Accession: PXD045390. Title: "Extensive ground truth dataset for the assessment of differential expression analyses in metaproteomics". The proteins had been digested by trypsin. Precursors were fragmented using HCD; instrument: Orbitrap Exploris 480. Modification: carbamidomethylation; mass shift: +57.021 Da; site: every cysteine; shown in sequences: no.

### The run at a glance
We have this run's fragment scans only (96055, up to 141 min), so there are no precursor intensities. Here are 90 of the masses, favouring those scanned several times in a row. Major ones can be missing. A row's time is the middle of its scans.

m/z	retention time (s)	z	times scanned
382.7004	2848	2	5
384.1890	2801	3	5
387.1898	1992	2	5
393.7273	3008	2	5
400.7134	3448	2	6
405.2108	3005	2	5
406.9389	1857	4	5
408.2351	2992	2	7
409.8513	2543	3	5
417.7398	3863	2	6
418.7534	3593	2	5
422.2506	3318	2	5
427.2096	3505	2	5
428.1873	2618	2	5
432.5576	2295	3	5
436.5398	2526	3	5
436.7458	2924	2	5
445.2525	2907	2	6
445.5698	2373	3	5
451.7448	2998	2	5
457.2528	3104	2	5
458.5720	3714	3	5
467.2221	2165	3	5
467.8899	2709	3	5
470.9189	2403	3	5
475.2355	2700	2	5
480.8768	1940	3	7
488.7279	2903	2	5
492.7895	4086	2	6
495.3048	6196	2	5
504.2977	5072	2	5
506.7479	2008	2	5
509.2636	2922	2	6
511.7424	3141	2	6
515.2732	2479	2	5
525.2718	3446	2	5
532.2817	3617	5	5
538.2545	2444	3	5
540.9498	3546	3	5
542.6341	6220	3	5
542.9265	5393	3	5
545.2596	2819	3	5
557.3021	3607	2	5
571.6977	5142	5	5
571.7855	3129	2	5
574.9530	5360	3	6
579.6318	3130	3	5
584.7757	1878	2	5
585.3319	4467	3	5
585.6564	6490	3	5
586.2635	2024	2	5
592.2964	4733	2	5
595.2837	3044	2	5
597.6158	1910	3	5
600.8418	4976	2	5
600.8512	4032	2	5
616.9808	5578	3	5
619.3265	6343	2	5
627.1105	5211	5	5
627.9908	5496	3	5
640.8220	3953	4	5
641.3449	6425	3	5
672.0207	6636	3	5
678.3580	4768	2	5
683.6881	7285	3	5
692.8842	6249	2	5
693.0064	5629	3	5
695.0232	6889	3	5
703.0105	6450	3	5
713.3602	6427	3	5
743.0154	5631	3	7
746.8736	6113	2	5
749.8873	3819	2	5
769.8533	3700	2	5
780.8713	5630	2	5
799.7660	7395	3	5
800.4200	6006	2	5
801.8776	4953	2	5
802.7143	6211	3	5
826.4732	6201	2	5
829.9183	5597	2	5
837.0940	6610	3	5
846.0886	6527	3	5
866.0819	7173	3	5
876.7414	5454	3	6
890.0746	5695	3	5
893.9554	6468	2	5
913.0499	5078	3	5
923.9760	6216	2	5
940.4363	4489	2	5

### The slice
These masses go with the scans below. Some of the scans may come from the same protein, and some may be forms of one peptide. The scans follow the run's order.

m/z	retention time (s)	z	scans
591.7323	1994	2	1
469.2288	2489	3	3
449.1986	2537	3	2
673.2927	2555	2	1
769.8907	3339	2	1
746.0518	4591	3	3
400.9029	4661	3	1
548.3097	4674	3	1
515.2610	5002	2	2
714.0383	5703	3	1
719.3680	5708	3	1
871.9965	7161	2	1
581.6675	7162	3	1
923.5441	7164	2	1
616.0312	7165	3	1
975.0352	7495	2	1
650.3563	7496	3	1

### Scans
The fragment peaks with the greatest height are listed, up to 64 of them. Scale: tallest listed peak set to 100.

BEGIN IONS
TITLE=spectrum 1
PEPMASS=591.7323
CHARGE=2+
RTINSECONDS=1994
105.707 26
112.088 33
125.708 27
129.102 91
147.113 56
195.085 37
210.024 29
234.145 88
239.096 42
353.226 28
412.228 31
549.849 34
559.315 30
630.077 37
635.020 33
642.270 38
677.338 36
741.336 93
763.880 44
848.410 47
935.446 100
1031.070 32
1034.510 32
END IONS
Identified fragments: none
Top hit: unassigned
Some peaks fit a peptide that may have been co-isolated: TM(+15.99)GHAGAVVSGGKGDAESK (3+, m/z 592.28): y1 147.11, y2 234.15, b7 642.27, b8 741.34, y9 848.41, y10 935.45, y11 1034.51

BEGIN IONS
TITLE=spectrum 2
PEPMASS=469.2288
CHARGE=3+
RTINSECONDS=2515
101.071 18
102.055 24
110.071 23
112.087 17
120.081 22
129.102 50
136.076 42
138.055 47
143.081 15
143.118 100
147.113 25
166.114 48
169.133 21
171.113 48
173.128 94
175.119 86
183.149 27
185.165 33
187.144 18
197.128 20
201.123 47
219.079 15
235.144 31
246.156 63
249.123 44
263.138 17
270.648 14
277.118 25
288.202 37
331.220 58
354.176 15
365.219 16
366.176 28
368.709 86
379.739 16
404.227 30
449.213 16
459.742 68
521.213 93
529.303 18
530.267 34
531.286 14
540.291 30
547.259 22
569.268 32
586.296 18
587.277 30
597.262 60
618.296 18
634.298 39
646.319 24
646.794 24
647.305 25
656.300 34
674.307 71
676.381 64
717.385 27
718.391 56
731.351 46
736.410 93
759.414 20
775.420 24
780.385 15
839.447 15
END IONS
Identified fragments:
| m/z | ion |
|---|---|
| 175.12 | y1 |
| 246.16 | y2 |
| 521.21 | y4 |
| 634.30 | y5 |
| 731.35 | y6 |
| 366.18 | y6++ |
| 587.28 | b5 |
| 674.31 | b6 |
| 120.08 | b2-NH3++ |
| 354.18 | b3-NH3 |
| 569.27 | b5-H2O |
| 656.30 | b6-H2O |
| 102.06 | Imm-E |
| 112.09 | Imm-R-NH3 |
Top hit: RVDESSPICDAR with an M+1 precursor
Confidence in the match: fairly confident
Next best: nothing close
Source protein: Component of pilus (cpaF, Q1MMU6, Rhizobium johnstonii)

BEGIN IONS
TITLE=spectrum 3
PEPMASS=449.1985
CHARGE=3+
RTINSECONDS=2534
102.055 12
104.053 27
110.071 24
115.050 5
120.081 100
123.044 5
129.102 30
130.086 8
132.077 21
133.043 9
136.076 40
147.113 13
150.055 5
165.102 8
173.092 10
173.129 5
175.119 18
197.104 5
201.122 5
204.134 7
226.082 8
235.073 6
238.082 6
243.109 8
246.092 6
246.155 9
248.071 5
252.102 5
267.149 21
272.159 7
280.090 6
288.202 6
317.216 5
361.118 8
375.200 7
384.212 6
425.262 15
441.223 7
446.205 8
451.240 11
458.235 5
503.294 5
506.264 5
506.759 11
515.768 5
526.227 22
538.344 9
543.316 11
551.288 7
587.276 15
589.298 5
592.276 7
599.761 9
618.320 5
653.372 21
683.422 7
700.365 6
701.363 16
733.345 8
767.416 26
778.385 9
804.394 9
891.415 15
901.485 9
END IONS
Identified fragments:
| m/z | ion |
|---|---|
| 175.12 | y1 |
| 246.16 | y2 |
| 375.20 | y3 |
| 503.29 | y4 |
| 618.32 | y5 |
| 733.35 | y6 |
| 891.42 | y8 |
| 526.23 | y9++ |
| 599.76 | y10++ |
| 267.15 | a2 |
| 102.06 | Imm-E |
| 120.08 | Imm-F |
| 133.04 | Imm-C(cam) |
Top hit: FFCSADDKEAR
Confidence in the match: confident
Next best: nothing close
Source protein: Uncharacterized protein (RL0867, Q1MKZ1, Rhizobium johnstonii)
Probable second peptide in the scan: MNDIHLR (2+, m/z 449.73): b2 246.09, y2 288.20, b3 361.12, y3 425.26, y4 538.34, y5 653.37, y6 767.42

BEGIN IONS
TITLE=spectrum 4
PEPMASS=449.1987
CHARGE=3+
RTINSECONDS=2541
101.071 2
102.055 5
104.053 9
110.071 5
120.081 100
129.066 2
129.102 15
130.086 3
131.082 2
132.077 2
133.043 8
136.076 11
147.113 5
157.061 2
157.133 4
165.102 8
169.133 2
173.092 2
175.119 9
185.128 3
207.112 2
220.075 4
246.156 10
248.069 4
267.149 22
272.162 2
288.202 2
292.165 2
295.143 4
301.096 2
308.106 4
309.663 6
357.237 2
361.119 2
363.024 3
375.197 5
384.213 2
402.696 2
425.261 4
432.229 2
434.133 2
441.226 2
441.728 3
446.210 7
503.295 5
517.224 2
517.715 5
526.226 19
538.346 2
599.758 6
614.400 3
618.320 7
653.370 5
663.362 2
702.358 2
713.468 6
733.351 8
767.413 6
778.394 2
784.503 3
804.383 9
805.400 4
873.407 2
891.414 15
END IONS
The same precursor as scan 3 and at about the same time. Recurring here: scan 3's y2, y3, y4, y5, y6, y8, y9++ and y10++.
Identified fragments:
| m/z | ion |
|---|---|
| 175.12 | y1 |
| 246.16 | y2 |
| 375.20 | y3 |
| 503.30 | y4 |
| 618.32 | y5 |
| 309.66 | y5++ |
| 733.35 | y6 |
| 804.38 | y7 |
| 402.70 | y7++ |
| 891.41 | y8 |
| 446.21 | y8++ |
| 526.23 | y9++ |
| 599.76 | y10++ |
| 295.14 | b2 |
| 873.41 | y8-H2O |
| 517.22 | y9-H2O++ |
| 517.72 | y9-NH3++ |
| 267.15 | a2 |
| 220.08 | internal-CS-CO |
| 248.07 | internal-CS |
| 308.11 | internal-FC |
| 434.13 | internal-CSAD |
| 102.06 | Imm-E |
| 120.08 | Imm-F |
| 133.04 | Imm-C(cam) |
Top hit: FFCSADDKEAR
Confidence in the match: confident
Next best: nothing close
Source protein: Uncharacterized protein (RL0867, Q1MKZ1, Rhizobium johnstonii)
Probable second peptide in the scan: MNDIHLR (2+, m/z 449.73): y2 288.20, b3 361.12, y3 425.26, y4 538.35, y5 653.37, y6 767.41

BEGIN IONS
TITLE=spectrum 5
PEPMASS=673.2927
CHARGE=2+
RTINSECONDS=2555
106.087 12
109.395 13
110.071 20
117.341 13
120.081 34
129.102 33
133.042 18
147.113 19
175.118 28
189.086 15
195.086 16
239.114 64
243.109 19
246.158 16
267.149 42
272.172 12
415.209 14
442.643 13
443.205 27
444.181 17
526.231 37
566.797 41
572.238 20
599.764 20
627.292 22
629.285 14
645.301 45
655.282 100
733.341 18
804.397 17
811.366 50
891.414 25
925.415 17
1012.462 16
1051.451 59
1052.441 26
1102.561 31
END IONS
The same neutral mass as scan 3, in a different charge state and at about the same time. The peaks in common include that scan's y1, y2, y6, y8, y9++ and y10++.
Identified fragments:
| m/z | ion |
|---|---|
| 175.12 | y1 |
| 246.16 | y2 |
| 733.34 | y6 |
| 804.40 | y7 |
| 891.41 | y8 |
| 1051.45 | y9 |
| 526.23 | y9++ |
| 599.76 | y10++ |
| 267.15 | a2 |
| 120.08 | Imm-F |
| 133.04 | Imm-C(cam) |
Top hit: FFCSADDKEAR
Confidence in the match: confident
Next best: nothing close
Source protein: Uncharacterized protein (RL0867, Q1MKZ1, Rhizobium johnstonii)

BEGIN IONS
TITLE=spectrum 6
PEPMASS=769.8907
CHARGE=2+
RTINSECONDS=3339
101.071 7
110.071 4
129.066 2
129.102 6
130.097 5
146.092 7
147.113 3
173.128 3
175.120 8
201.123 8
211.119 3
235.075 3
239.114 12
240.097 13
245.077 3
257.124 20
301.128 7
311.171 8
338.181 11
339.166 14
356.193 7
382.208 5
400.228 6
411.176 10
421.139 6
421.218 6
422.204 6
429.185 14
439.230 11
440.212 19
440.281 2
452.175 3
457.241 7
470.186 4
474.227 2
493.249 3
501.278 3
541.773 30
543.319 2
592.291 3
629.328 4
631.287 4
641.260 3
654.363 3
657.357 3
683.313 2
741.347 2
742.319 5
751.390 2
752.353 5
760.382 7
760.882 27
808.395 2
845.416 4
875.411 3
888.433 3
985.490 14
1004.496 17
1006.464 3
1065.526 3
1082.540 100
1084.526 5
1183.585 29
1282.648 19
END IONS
Identified fragments:
| m/z | ion |
|---|---|
| 175.12 | y1 |
| 400.23 | y3 |
| 501.28 | y4 |
| 629.33 | y5 |
| 760.38 | y6 |
| 888.43 | y7 |
| 985.49 | y8 |
| 493.25 | y8++ |
| 1082.54 | y9 |
| 541.77 | y9++ |
| 1183.59 | y10 |
| 592.29 | y10++ |
| 1282.65 | y11 |
| 257.12 | b2 |
| 356.19 | b3 |
| 457.24 | b4 |
| 1065.53 | y9-NH3 |
| 239.11 | b2-H2O |
| 240.10 | b2-NH3 |
| 338.18 | b3-H2O |
| 339.17 | b3-NH3 |
| 439.23 | b4-H2O |
| 440.21 | b4-NH3 |
| 101.07 | a1 |
| 760.88 | precursor-H2O++ |
| 173.13 | internal-VT-CO |
| 201.12 | internal-VT |
| 683.31 | internal-PPQMQT |
Top hit: QQVTPPQMQTPQR
Confidence in the match: confident
Next best: nothing close
Source protein: Component of pilus (cpaF, Q1MMU6, Rhizobium johnstonii)

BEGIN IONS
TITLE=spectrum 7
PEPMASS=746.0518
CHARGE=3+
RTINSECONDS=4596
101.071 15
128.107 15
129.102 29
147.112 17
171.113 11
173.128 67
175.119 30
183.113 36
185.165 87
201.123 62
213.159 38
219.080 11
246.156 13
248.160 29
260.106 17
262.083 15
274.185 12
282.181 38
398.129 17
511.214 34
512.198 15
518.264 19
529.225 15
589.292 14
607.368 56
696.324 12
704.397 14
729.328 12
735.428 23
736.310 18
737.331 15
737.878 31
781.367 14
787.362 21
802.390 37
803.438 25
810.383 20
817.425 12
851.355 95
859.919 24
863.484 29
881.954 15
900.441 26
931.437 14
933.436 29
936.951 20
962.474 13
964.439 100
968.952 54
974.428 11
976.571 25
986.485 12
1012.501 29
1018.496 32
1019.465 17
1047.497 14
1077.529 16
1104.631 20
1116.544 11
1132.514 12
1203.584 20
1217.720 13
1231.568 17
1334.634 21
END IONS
Identified fragments:
| m/z | ion |
|---|---|
| 175.12 | y1 |
| 274.19 | y2 |
| 607.37 | y5 |
| 735.43 | y6 |
| 863.48 | y7 |
| 976.57 | y8 |
| 1104.63 | y9 |
| 1217.72 | y10 |
| 817.43 | y14++ |
| 881.95 | y15++ |
| 1012.50 | y17++ |
| 213.16 | b2 |
| 1132.51 | b10 |
| 185.17 | a2 |
| 101.07 | Imm-Q |
Top hit: VITCEDTAELQLQQPHVVR
Confidence in the match: confident
Next best: nothing close
Source protein: Component of pilus (cpaF, Q1MMU6, Rhizobium johnstonii)
Probable second peptide in the scan: EGDNLLDM(+15.99)DEVAR (2+, m/z 746.83): y2 246.16, b5 529.23, y5 589.29, y7 851.36, y8 964.44, y9 1077.53

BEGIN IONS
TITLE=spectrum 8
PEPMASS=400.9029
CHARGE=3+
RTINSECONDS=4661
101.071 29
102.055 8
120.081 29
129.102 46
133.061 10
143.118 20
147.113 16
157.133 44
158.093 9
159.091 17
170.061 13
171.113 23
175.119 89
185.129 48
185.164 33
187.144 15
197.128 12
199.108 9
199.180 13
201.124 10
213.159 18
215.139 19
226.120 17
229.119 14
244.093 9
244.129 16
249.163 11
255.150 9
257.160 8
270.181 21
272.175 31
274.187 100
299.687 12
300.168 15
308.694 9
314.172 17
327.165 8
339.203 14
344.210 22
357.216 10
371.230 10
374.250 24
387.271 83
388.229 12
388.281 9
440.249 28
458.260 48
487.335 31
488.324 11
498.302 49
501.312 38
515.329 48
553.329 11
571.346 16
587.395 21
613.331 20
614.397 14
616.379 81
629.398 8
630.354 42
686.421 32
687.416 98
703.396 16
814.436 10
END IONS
Identified fragments:
| m/z | ion |
|---|---|
| 175.12 | y1 |
| 274.19 | y2 |
| 387.27 | y3 |
| 515.33 | y4 |
| 630.35 | y5 |
| 244.13 | b2 |
| 357.22 | b3 |
| 458.26 | b4 |
| 571.35 | b5 |
| 814.44 | b7 |
| 158.09 | y1-NH3 |
| 257.16 | y2-NH3 |
| 498.30 | y4-NH3 |
| 613.33 | y5-NH3 |
| 226.12 | b2-H2O |
| 339.20 | b3-H2O |
| 440.25 | b4-H2O |
| 553.33 | b5-H2O |
| 101.07 | Imm-Q |
Top hit: DKLTLDQLVR
Confidence in the match: confident
Next best: nothing close
Source protein: Component of pilus (cpaF, Q1MMU6, Rhizobium johnstonii)

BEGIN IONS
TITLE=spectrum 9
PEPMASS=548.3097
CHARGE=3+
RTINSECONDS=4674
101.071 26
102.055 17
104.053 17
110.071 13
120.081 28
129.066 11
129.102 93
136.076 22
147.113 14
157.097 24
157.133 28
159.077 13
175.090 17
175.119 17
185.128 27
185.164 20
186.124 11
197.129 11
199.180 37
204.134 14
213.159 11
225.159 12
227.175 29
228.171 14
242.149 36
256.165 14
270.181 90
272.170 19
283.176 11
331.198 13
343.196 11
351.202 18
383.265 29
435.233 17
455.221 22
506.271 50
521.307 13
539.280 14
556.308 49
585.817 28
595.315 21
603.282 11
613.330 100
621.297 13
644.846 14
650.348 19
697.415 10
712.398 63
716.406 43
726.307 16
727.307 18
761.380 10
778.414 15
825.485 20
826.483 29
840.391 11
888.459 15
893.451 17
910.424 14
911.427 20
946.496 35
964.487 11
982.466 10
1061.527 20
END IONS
Identified fragments:
| m/z | ion |
|---|---|
| 147.11 | y1 |
| 204.13 | y2 |
| 351.20 | y3 |
| 521.31 | y5 |
| 650.35 | y6 |
| 778.41 | y7 |
| 946.50 | y9 |
| 1061.53 | y10 |
| 595.32 | y11++ |
| 644.85 | y12++ |
| 129.07 | b2 |
| 242.15 | b3 |
| 129.10 | y1-H2O |
| 186.12 | y2-H2O |
| 761.38 | y7-NH3 |
| 101.07 | a2 |
| 343.20 | internal-VKD |
| 102.06 | Imm-E |
| 120.08 | Imm-F |
Top hit: GALIVKDPAQEAVFGK
Confidence in the match: confident
Next best: nothing close
Source protein: Uncharacterized protein (RL0867, Q1MKZ1, Rhizobium johnstonii)
Probable second peptide in the scan: GVLLVGPPGTGK (2+, m/z 547.83): b2 157.10, b3 270.18, b4 383.27, y6 556.31, y7 613.33, y8 712.40, y9 825.49

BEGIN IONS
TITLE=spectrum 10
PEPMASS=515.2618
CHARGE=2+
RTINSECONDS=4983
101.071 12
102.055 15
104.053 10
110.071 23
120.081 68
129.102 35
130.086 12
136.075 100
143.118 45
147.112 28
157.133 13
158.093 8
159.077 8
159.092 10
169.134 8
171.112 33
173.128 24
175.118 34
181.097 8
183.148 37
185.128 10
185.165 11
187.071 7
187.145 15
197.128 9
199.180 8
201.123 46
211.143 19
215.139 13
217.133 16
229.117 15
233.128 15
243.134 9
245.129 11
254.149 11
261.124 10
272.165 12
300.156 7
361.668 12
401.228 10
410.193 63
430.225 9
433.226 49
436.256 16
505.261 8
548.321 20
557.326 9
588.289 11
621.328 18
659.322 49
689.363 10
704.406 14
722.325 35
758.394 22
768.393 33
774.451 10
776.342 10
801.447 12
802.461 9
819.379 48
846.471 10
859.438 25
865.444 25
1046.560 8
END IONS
Identified fragments: none
Top hit: not identified

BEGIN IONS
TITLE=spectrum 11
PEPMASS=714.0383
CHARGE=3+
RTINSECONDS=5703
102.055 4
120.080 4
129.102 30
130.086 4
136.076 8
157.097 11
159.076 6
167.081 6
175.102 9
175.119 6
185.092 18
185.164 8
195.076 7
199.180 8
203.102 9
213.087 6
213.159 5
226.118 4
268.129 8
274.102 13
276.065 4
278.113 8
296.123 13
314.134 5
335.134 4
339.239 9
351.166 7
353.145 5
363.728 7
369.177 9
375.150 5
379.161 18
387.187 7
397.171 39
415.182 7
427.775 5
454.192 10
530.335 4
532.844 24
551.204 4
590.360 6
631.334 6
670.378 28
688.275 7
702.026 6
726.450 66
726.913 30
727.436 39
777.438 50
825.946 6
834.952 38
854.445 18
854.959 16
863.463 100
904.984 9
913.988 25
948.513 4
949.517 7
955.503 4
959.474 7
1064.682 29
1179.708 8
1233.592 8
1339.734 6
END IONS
Identified fragments: none
Top hit: unidentified

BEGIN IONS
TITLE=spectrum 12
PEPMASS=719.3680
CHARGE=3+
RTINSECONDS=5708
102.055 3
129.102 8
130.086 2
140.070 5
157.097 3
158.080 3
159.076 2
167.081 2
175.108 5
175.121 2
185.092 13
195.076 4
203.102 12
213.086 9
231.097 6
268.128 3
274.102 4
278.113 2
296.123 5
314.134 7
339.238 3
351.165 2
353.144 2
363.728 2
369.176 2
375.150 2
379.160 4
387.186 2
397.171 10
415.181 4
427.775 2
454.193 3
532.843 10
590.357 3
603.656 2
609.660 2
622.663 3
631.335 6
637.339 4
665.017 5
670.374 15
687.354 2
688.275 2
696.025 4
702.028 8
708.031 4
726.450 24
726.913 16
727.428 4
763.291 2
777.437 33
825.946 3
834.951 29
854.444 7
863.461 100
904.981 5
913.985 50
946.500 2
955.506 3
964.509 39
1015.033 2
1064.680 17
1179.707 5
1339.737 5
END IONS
Identified fragments: none
Top hit: no peptide assigned

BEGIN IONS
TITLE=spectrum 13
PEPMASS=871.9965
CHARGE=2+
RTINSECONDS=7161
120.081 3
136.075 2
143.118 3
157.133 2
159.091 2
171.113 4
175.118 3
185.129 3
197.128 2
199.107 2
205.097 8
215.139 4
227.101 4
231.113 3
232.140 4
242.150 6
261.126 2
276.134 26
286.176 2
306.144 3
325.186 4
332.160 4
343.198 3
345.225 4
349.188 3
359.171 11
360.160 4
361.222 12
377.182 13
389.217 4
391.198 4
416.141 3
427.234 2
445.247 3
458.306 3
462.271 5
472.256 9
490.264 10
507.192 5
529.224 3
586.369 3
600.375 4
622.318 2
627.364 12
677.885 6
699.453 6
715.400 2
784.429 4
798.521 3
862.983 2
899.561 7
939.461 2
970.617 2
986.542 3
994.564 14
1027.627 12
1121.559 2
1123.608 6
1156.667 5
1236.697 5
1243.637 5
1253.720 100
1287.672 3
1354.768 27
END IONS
Identified fragments:
| m/z | ion |
|---|---|
| 175.12 | y1 |
| 232.14 | y2 |
| 345.23 | y3 |
| 458.31 | y4 |
| 586.37 | y5 |
| 699.45 | y6 |
| 798.52 | y7 |
| 899.56 | y8 |
| 970.62 | y9 |
| 1027.63 | y10 |
| 1156.67 | y11 |
| 1253.72 | y12 |
| 627.36 | y12++ |
| 1354.77 | y13 |
| 677.89 | y13++ |
| 205.10 | b2 |
| 276.13 | b3 |
| 389.22 | b4 |
| 490.26 | b5 |
| 1236.70 | y12-NH3 |
| 472.26 | b5-H2O |
| 361.22 | a4 |
| 462.27 | a5 |
| 862.98 | precursor-H2O++ |
| 143.12 | internal-IG-CO |
| 157.13 | internal-AI-CO |
| 171.11 | internal-IG |
| 185.13 | internal-AI |
| 197.13 | internal-IT-H2O |
| 199.11 | internal-TP |
| 215.14 | internal-IT |
| 227.10 | internal-PE |
| 242.15 | internal-LQ |
| 286.18 | internal-AIT |
| 343.20 | internal-GAIT |
| 120.08 | Imm-F |
Top hit: FGAITPEGATVLQIIGR
Confidence in the match: confident
Next best: nothing close
Source protein: Component of pilus (cpaF, Q1MMU6, Rhizobium johnstonii)
Probable second peptide in the scan: DMLM(+15.99)IEPLPAIEAQR (2+, m/z 871.94): b3 360.16, b4 507.19, y7 784.43, y9 994.56, y10 1123.61

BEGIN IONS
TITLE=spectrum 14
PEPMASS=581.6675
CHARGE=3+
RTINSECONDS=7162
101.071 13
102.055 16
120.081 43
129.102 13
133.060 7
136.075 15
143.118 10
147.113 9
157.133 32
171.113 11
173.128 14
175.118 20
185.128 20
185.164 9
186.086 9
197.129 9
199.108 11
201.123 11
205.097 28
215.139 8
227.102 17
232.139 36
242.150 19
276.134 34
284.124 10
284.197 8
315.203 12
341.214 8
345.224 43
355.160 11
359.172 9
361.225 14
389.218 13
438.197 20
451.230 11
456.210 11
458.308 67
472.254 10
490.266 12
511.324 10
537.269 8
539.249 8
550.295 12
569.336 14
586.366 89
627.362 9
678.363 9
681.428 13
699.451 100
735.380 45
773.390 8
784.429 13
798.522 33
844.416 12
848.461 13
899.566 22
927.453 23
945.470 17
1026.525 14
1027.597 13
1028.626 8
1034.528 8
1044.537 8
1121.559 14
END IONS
The same neutral mass as scan 13, in a different charge state and at about the same time. Shared peaks include scan 13's y2, y3, y4, y5, y6, y7, y8 and y12++.
Identified fragments:
| m/z | ion |
|---|---|
| 175.12 | y1 |
| 232.14 | y2 |
| 345.22 | y3 |
| 458.31 | y4 |
| 586.37 | y5 |
| 699.45 | y6 |
| 798.52 | y7 |
| 899.57 | y8 |
| 627.36 | y12++ |
| 205.10 | b2 |
| 276.13 | b3 |
| 389.22 | b4 |
| 490.27 | b5 |
| 773.39 | b8 |
| 844.42 | b9 |
| 945.47 | b10 |
| 1044.54 | b11 |
| 569.34 | y5-NH3 |
| 472.25 | b5-H2O |
| 927.45 | b10-H2O |
| 1026.53 | b11-H2O |
| 361.23 | a4 |
| 143.12 | internal-IG-CO |
| 157.13 | internal-AI-CO |
| 171.11 | internal-IG |
| 173.13 | internal-TV-CO |
| 185.13 | internal-AI |
| 197.13 | internal-IT-H2O |
| 199.11 | internal-TP |
| 201.12 | internal-TV |
| 215.14 | internal-IT |
| 227.10 | internal-PE |
| 242.15 | internal-LQ |
| 284.12 | internal-PEG |
| 284.20 | internal-IIG |
| 355.16 | internal-PEGA |
| 456.21 | internal-PEGAT |
| 101.07 | Imm-Q |
| 102.06 | Imm-E |
| 120.08 | Imm-F |
Top hit: FGAITPEGATVLQIIGR
Confidence in the match: confident
Next best: nothing close
Source protein: Component of pilus (cpaF, Q1MMU6, Rhizobium johnstonii)

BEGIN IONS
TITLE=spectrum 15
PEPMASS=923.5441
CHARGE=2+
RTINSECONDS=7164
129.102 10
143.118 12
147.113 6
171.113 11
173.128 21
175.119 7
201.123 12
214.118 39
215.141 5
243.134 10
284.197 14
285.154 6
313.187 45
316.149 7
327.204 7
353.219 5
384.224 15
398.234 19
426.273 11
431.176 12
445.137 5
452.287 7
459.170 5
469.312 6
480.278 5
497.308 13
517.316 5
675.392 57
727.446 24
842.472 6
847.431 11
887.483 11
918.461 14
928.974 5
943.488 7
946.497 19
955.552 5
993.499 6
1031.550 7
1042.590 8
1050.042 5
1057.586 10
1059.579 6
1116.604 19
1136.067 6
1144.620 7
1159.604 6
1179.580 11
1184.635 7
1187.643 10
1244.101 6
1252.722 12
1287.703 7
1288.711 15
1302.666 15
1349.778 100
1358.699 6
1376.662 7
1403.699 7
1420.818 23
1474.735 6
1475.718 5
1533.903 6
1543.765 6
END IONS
Identified fragments:
| m/z | ion |
|---|---|
| 175.12 | y1 |
| 727.45 | y7 |
| 842.47 | y8 |
| 955.55 | y9 |
| 1042.59 | y10 |
| 1252.72 | y12 |
| 1349.78 | y13 |
| 675.39 | y13++ |
| 1420.82 | y14 |
| 1533.90 | y15 |
| 214.12 | b2 |
| 313.19 | b3 |
| 426.27 | b4 |
| 497.31 | b5 |
| 480.28 | b5-NH3 |
| 469.31 | a5 |
| 284.20 | internal-VIA |
| 327.20 | internal-NVI |
Top hit: VNVIAPPLSIDGPALTIR
Confidence in the match: confident
Next best: nothing close
Source protein: Component of pilus (cpaF, Q1MMU6, Rhizobium johnstonii)
Probable second peptide in the scan: SIDDLDAGIVNTDWALK (2+, m/z 923.47): y1 147.11, b2 201.12, b3 316.15, b4 431.18, y4 517.32, y7 847.43, y8 946.50, y9 1059.58, y10 1116.60, y11 1187.64, y12 1302.67

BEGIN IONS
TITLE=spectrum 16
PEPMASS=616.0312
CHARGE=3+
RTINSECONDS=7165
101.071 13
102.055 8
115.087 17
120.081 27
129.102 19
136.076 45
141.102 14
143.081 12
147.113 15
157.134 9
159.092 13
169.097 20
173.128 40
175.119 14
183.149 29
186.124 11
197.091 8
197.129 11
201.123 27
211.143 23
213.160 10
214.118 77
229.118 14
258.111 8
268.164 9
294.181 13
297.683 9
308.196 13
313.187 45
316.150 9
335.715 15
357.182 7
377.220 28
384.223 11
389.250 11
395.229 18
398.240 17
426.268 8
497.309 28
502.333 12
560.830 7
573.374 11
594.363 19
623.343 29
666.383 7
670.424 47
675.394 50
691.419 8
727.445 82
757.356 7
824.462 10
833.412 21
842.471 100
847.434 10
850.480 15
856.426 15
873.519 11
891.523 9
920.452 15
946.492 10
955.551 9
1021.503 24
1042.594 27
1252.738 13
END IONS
Same neutral mass as scan 15, in a different charge state and at about the same time. Shared peaks include that scan's b5, y1, y7, y8, y9, y10, y12 and y13++.
Identified fragments:
| m/z | ion |
|---|---|
| 175.12 | y1 |
| 389.25 | y3 |
| 502.33 | y4 |
| 573.37 | y5 |
| 670.42 | y6 |
| 335.72 | y6++ |
| 727.45 | y7 |
| 842.47 | y8 |
| 955.55 | y9 |
| 1042.59 | y10 |
| 1252.74 | y12 |
| 675.39 | y13++ |
| 214.12 | b2 |
| 313.19 | b3 |
| 426.27 | b4 |
| 497.31 | b5 |
| 594.36 | b6 |
| 691.42 | b7 |
| 891.52 | b9 |
| 824.46 | y8-H2O |
| 666.38 | y13-H2O++ |
| 197.09 | b2-NH3 |
| 873.52 | b9-H2O |
| 186.12 | a2 |
| 141.10 | internal-AP-CO |
| 169.10 | internal-AP |
| 173.13 | internal-LS-CO |
| 183.15 | internal-PL-CO |
| 201.12 | internal-LS |
| 211.14 | internal-PL |
| 213.16 | internal-VI |
| 229.12 | internal-ID |
| 308.20 | internal-PPL |
| 316.15 | internal-SID |
| 395.23 | internal-PPLS |
| 398.24 | internal-NVIA |
| 623.34 | internal-PPLSID |
Top hit: VNVIAPPLSIDGPALTIR
Confidence in the match: confident
Next best: nothing close
Source protein: Component of pilus (cpaF, Q1MMU6, Rhizobium johnstonii)

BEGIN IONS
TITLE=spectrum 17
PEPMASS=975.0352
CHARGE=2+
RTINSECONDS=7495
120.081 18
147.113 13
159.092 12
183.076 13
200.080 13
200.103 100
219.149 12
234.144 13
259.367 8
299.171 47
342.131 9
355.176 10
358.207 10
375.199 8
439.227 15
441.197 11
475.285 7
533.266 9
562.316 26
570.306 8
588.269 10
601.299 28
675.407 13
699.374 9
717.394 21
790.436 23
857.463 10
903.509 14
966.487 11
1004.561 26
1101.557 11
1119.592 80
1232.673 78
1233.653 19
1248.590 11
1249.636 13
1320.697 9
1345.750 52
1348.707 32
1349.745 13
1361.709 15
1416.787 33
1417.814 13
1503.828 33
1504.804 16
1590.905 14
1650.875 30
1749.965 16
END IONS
Identified fragments:
| m/z | ion |
|---|---|
| 147.11 | y1 |
| 234.14 | y2 |
| 475.29 | y4 |
| 562.32 | y5 |
| 675.41 | y6 |
| 790.44 | y7 |
| 903.51 | y8 |
| 1004.56 | y9 |
| 1119.59 | y10 |
| 1232.67 | y11 |
| 1345.75 | y12 |
| 1416.79 | y13 |
| 1503.83 | y14 |
| 1650.88 | y15 |
| 1749.97 | y16 |
| 200.10 | b2 |
| 299.17 | b3 |
| 533.27 | b5 |
| 717.39 | b7 |
| 1101.56 | y10-H2O |
| 183.08 | b2-NH3 |
| 699.37 | b7-H2O |
| 375.20 | internal-QVF |
| 120.08 | Imm-F |
Top hit: AQVFSALIDTIDLSQLSK
Confidence in the match: confident
Next best: nothing close
Source protein: Component of pilus (cpaF, Q1MMU6, Rhizobium johnstonii)

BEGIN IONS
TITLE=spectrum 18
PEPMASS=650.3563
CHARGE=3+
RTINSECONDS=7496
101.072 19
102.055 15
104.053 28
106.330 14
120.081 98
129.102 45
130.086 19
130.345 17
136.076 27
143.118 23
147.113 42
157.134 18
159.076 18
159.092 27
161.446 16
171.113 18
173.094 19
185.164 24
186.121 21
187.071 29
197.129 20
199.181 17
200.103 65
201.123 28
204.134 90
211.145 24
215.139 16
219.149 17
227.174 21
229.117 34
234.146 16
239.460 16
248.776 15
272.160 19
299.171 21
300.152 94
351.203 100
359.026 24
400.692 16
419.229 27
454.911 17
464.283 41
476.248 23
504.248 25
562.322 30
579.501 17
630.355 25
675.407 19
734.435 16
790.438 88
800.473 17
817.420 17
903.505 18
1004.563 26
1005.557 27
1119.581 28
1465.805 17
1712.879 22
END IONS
Same neutral mass as scan 17, in a different charge state and at about the same time. The peaks in common include that scan's y1, y2, y5, y6, y7, y8, y9 and y10.
Identified fragments:
| m/z | ion |
|---|---|
| 147.11 | y1 |
| 234.15 | y2 |
| 562.32 | y5 |
| 675.41 | y6 |
| 790.44 | y7 |
| 903.51 | y8 |
| 1004.56 | y9 |
| 1119.58 | y10 |
| 200.10 | b2 |
| 299.17 | b3 |
| 129.10 | y1-H2O |
| 130.09 | y1-NH3 |
| 272.16 | internal-SAL |
| 419.23 | internal-FSAL |
| 101.07 | Imm-Q |
| 120.08 | Imm-F |
Top hit: AQVFSALIDTIDLSQLSK
Confidence in the match: confident
Next best: nothing close
Source protein: Component of pilus (cpaF, Q1MMU6, Rhizobium johnstonii)

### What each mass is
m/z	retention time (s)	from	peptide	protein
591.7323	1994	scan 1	unknown	-
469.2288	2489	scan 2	RVDESSPICDAR with an M+1 precursor	cpaF
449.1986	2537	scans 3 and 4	FFCSADDKEAR	Uncharacterized protein (Q1MKZ1)
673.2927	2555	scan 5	FFCSADDKEAR	Uncharacterized protein (Q1MKZ1)
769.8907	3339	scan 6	QQVTPPQMQTPQR	cpaF
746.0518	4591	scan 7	VITCEDTAELQLQQPHVVR	cpaF
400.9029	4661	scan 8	DKLTLDQLVR	cpaF
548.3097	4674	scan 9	GALIVKDPAQEAVFGK	Uncharacterized protein (Q1MKZ1)
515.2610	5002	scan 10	unknown	-
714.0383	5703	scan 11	unknown	-
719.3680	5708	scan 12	unknown	-
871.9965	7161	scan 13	FGAITPEGATVLQIIGR	cpaF
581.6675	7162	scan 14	FGAITPEGATVLQIIGR	cpaF
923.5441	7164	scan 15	VNVIAPPLSIDGPALTIR	cpaF
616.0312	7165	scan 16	VNVIAPPLSIDGPALTIR	cpaF
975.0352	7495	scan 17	AQVFSALIDTIDLSQLSK	cpaF
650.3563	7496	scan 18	AQVFSALIDTIDLSQLSK	cpaF

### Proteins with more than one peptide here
- Scans 2, 6, 7, 8, 13, 14, 15, 16, 17 and 18: 7 peptides of Component of pilus (cpaF, Q1MMU6, Rhizobium johnstonii). These scans cover residues 46-58, 72-89, 191-202, 209-226, 231-257 and 289-307 of its 491 residues.
- Scans 3, 4, 5 and 9: 2 peptides of Uncharacterized protein (RL0867, Q1MKZ1, Rhizobium johnstonii). These scans cover residues 24-34 and 54-69 of its 146 residues.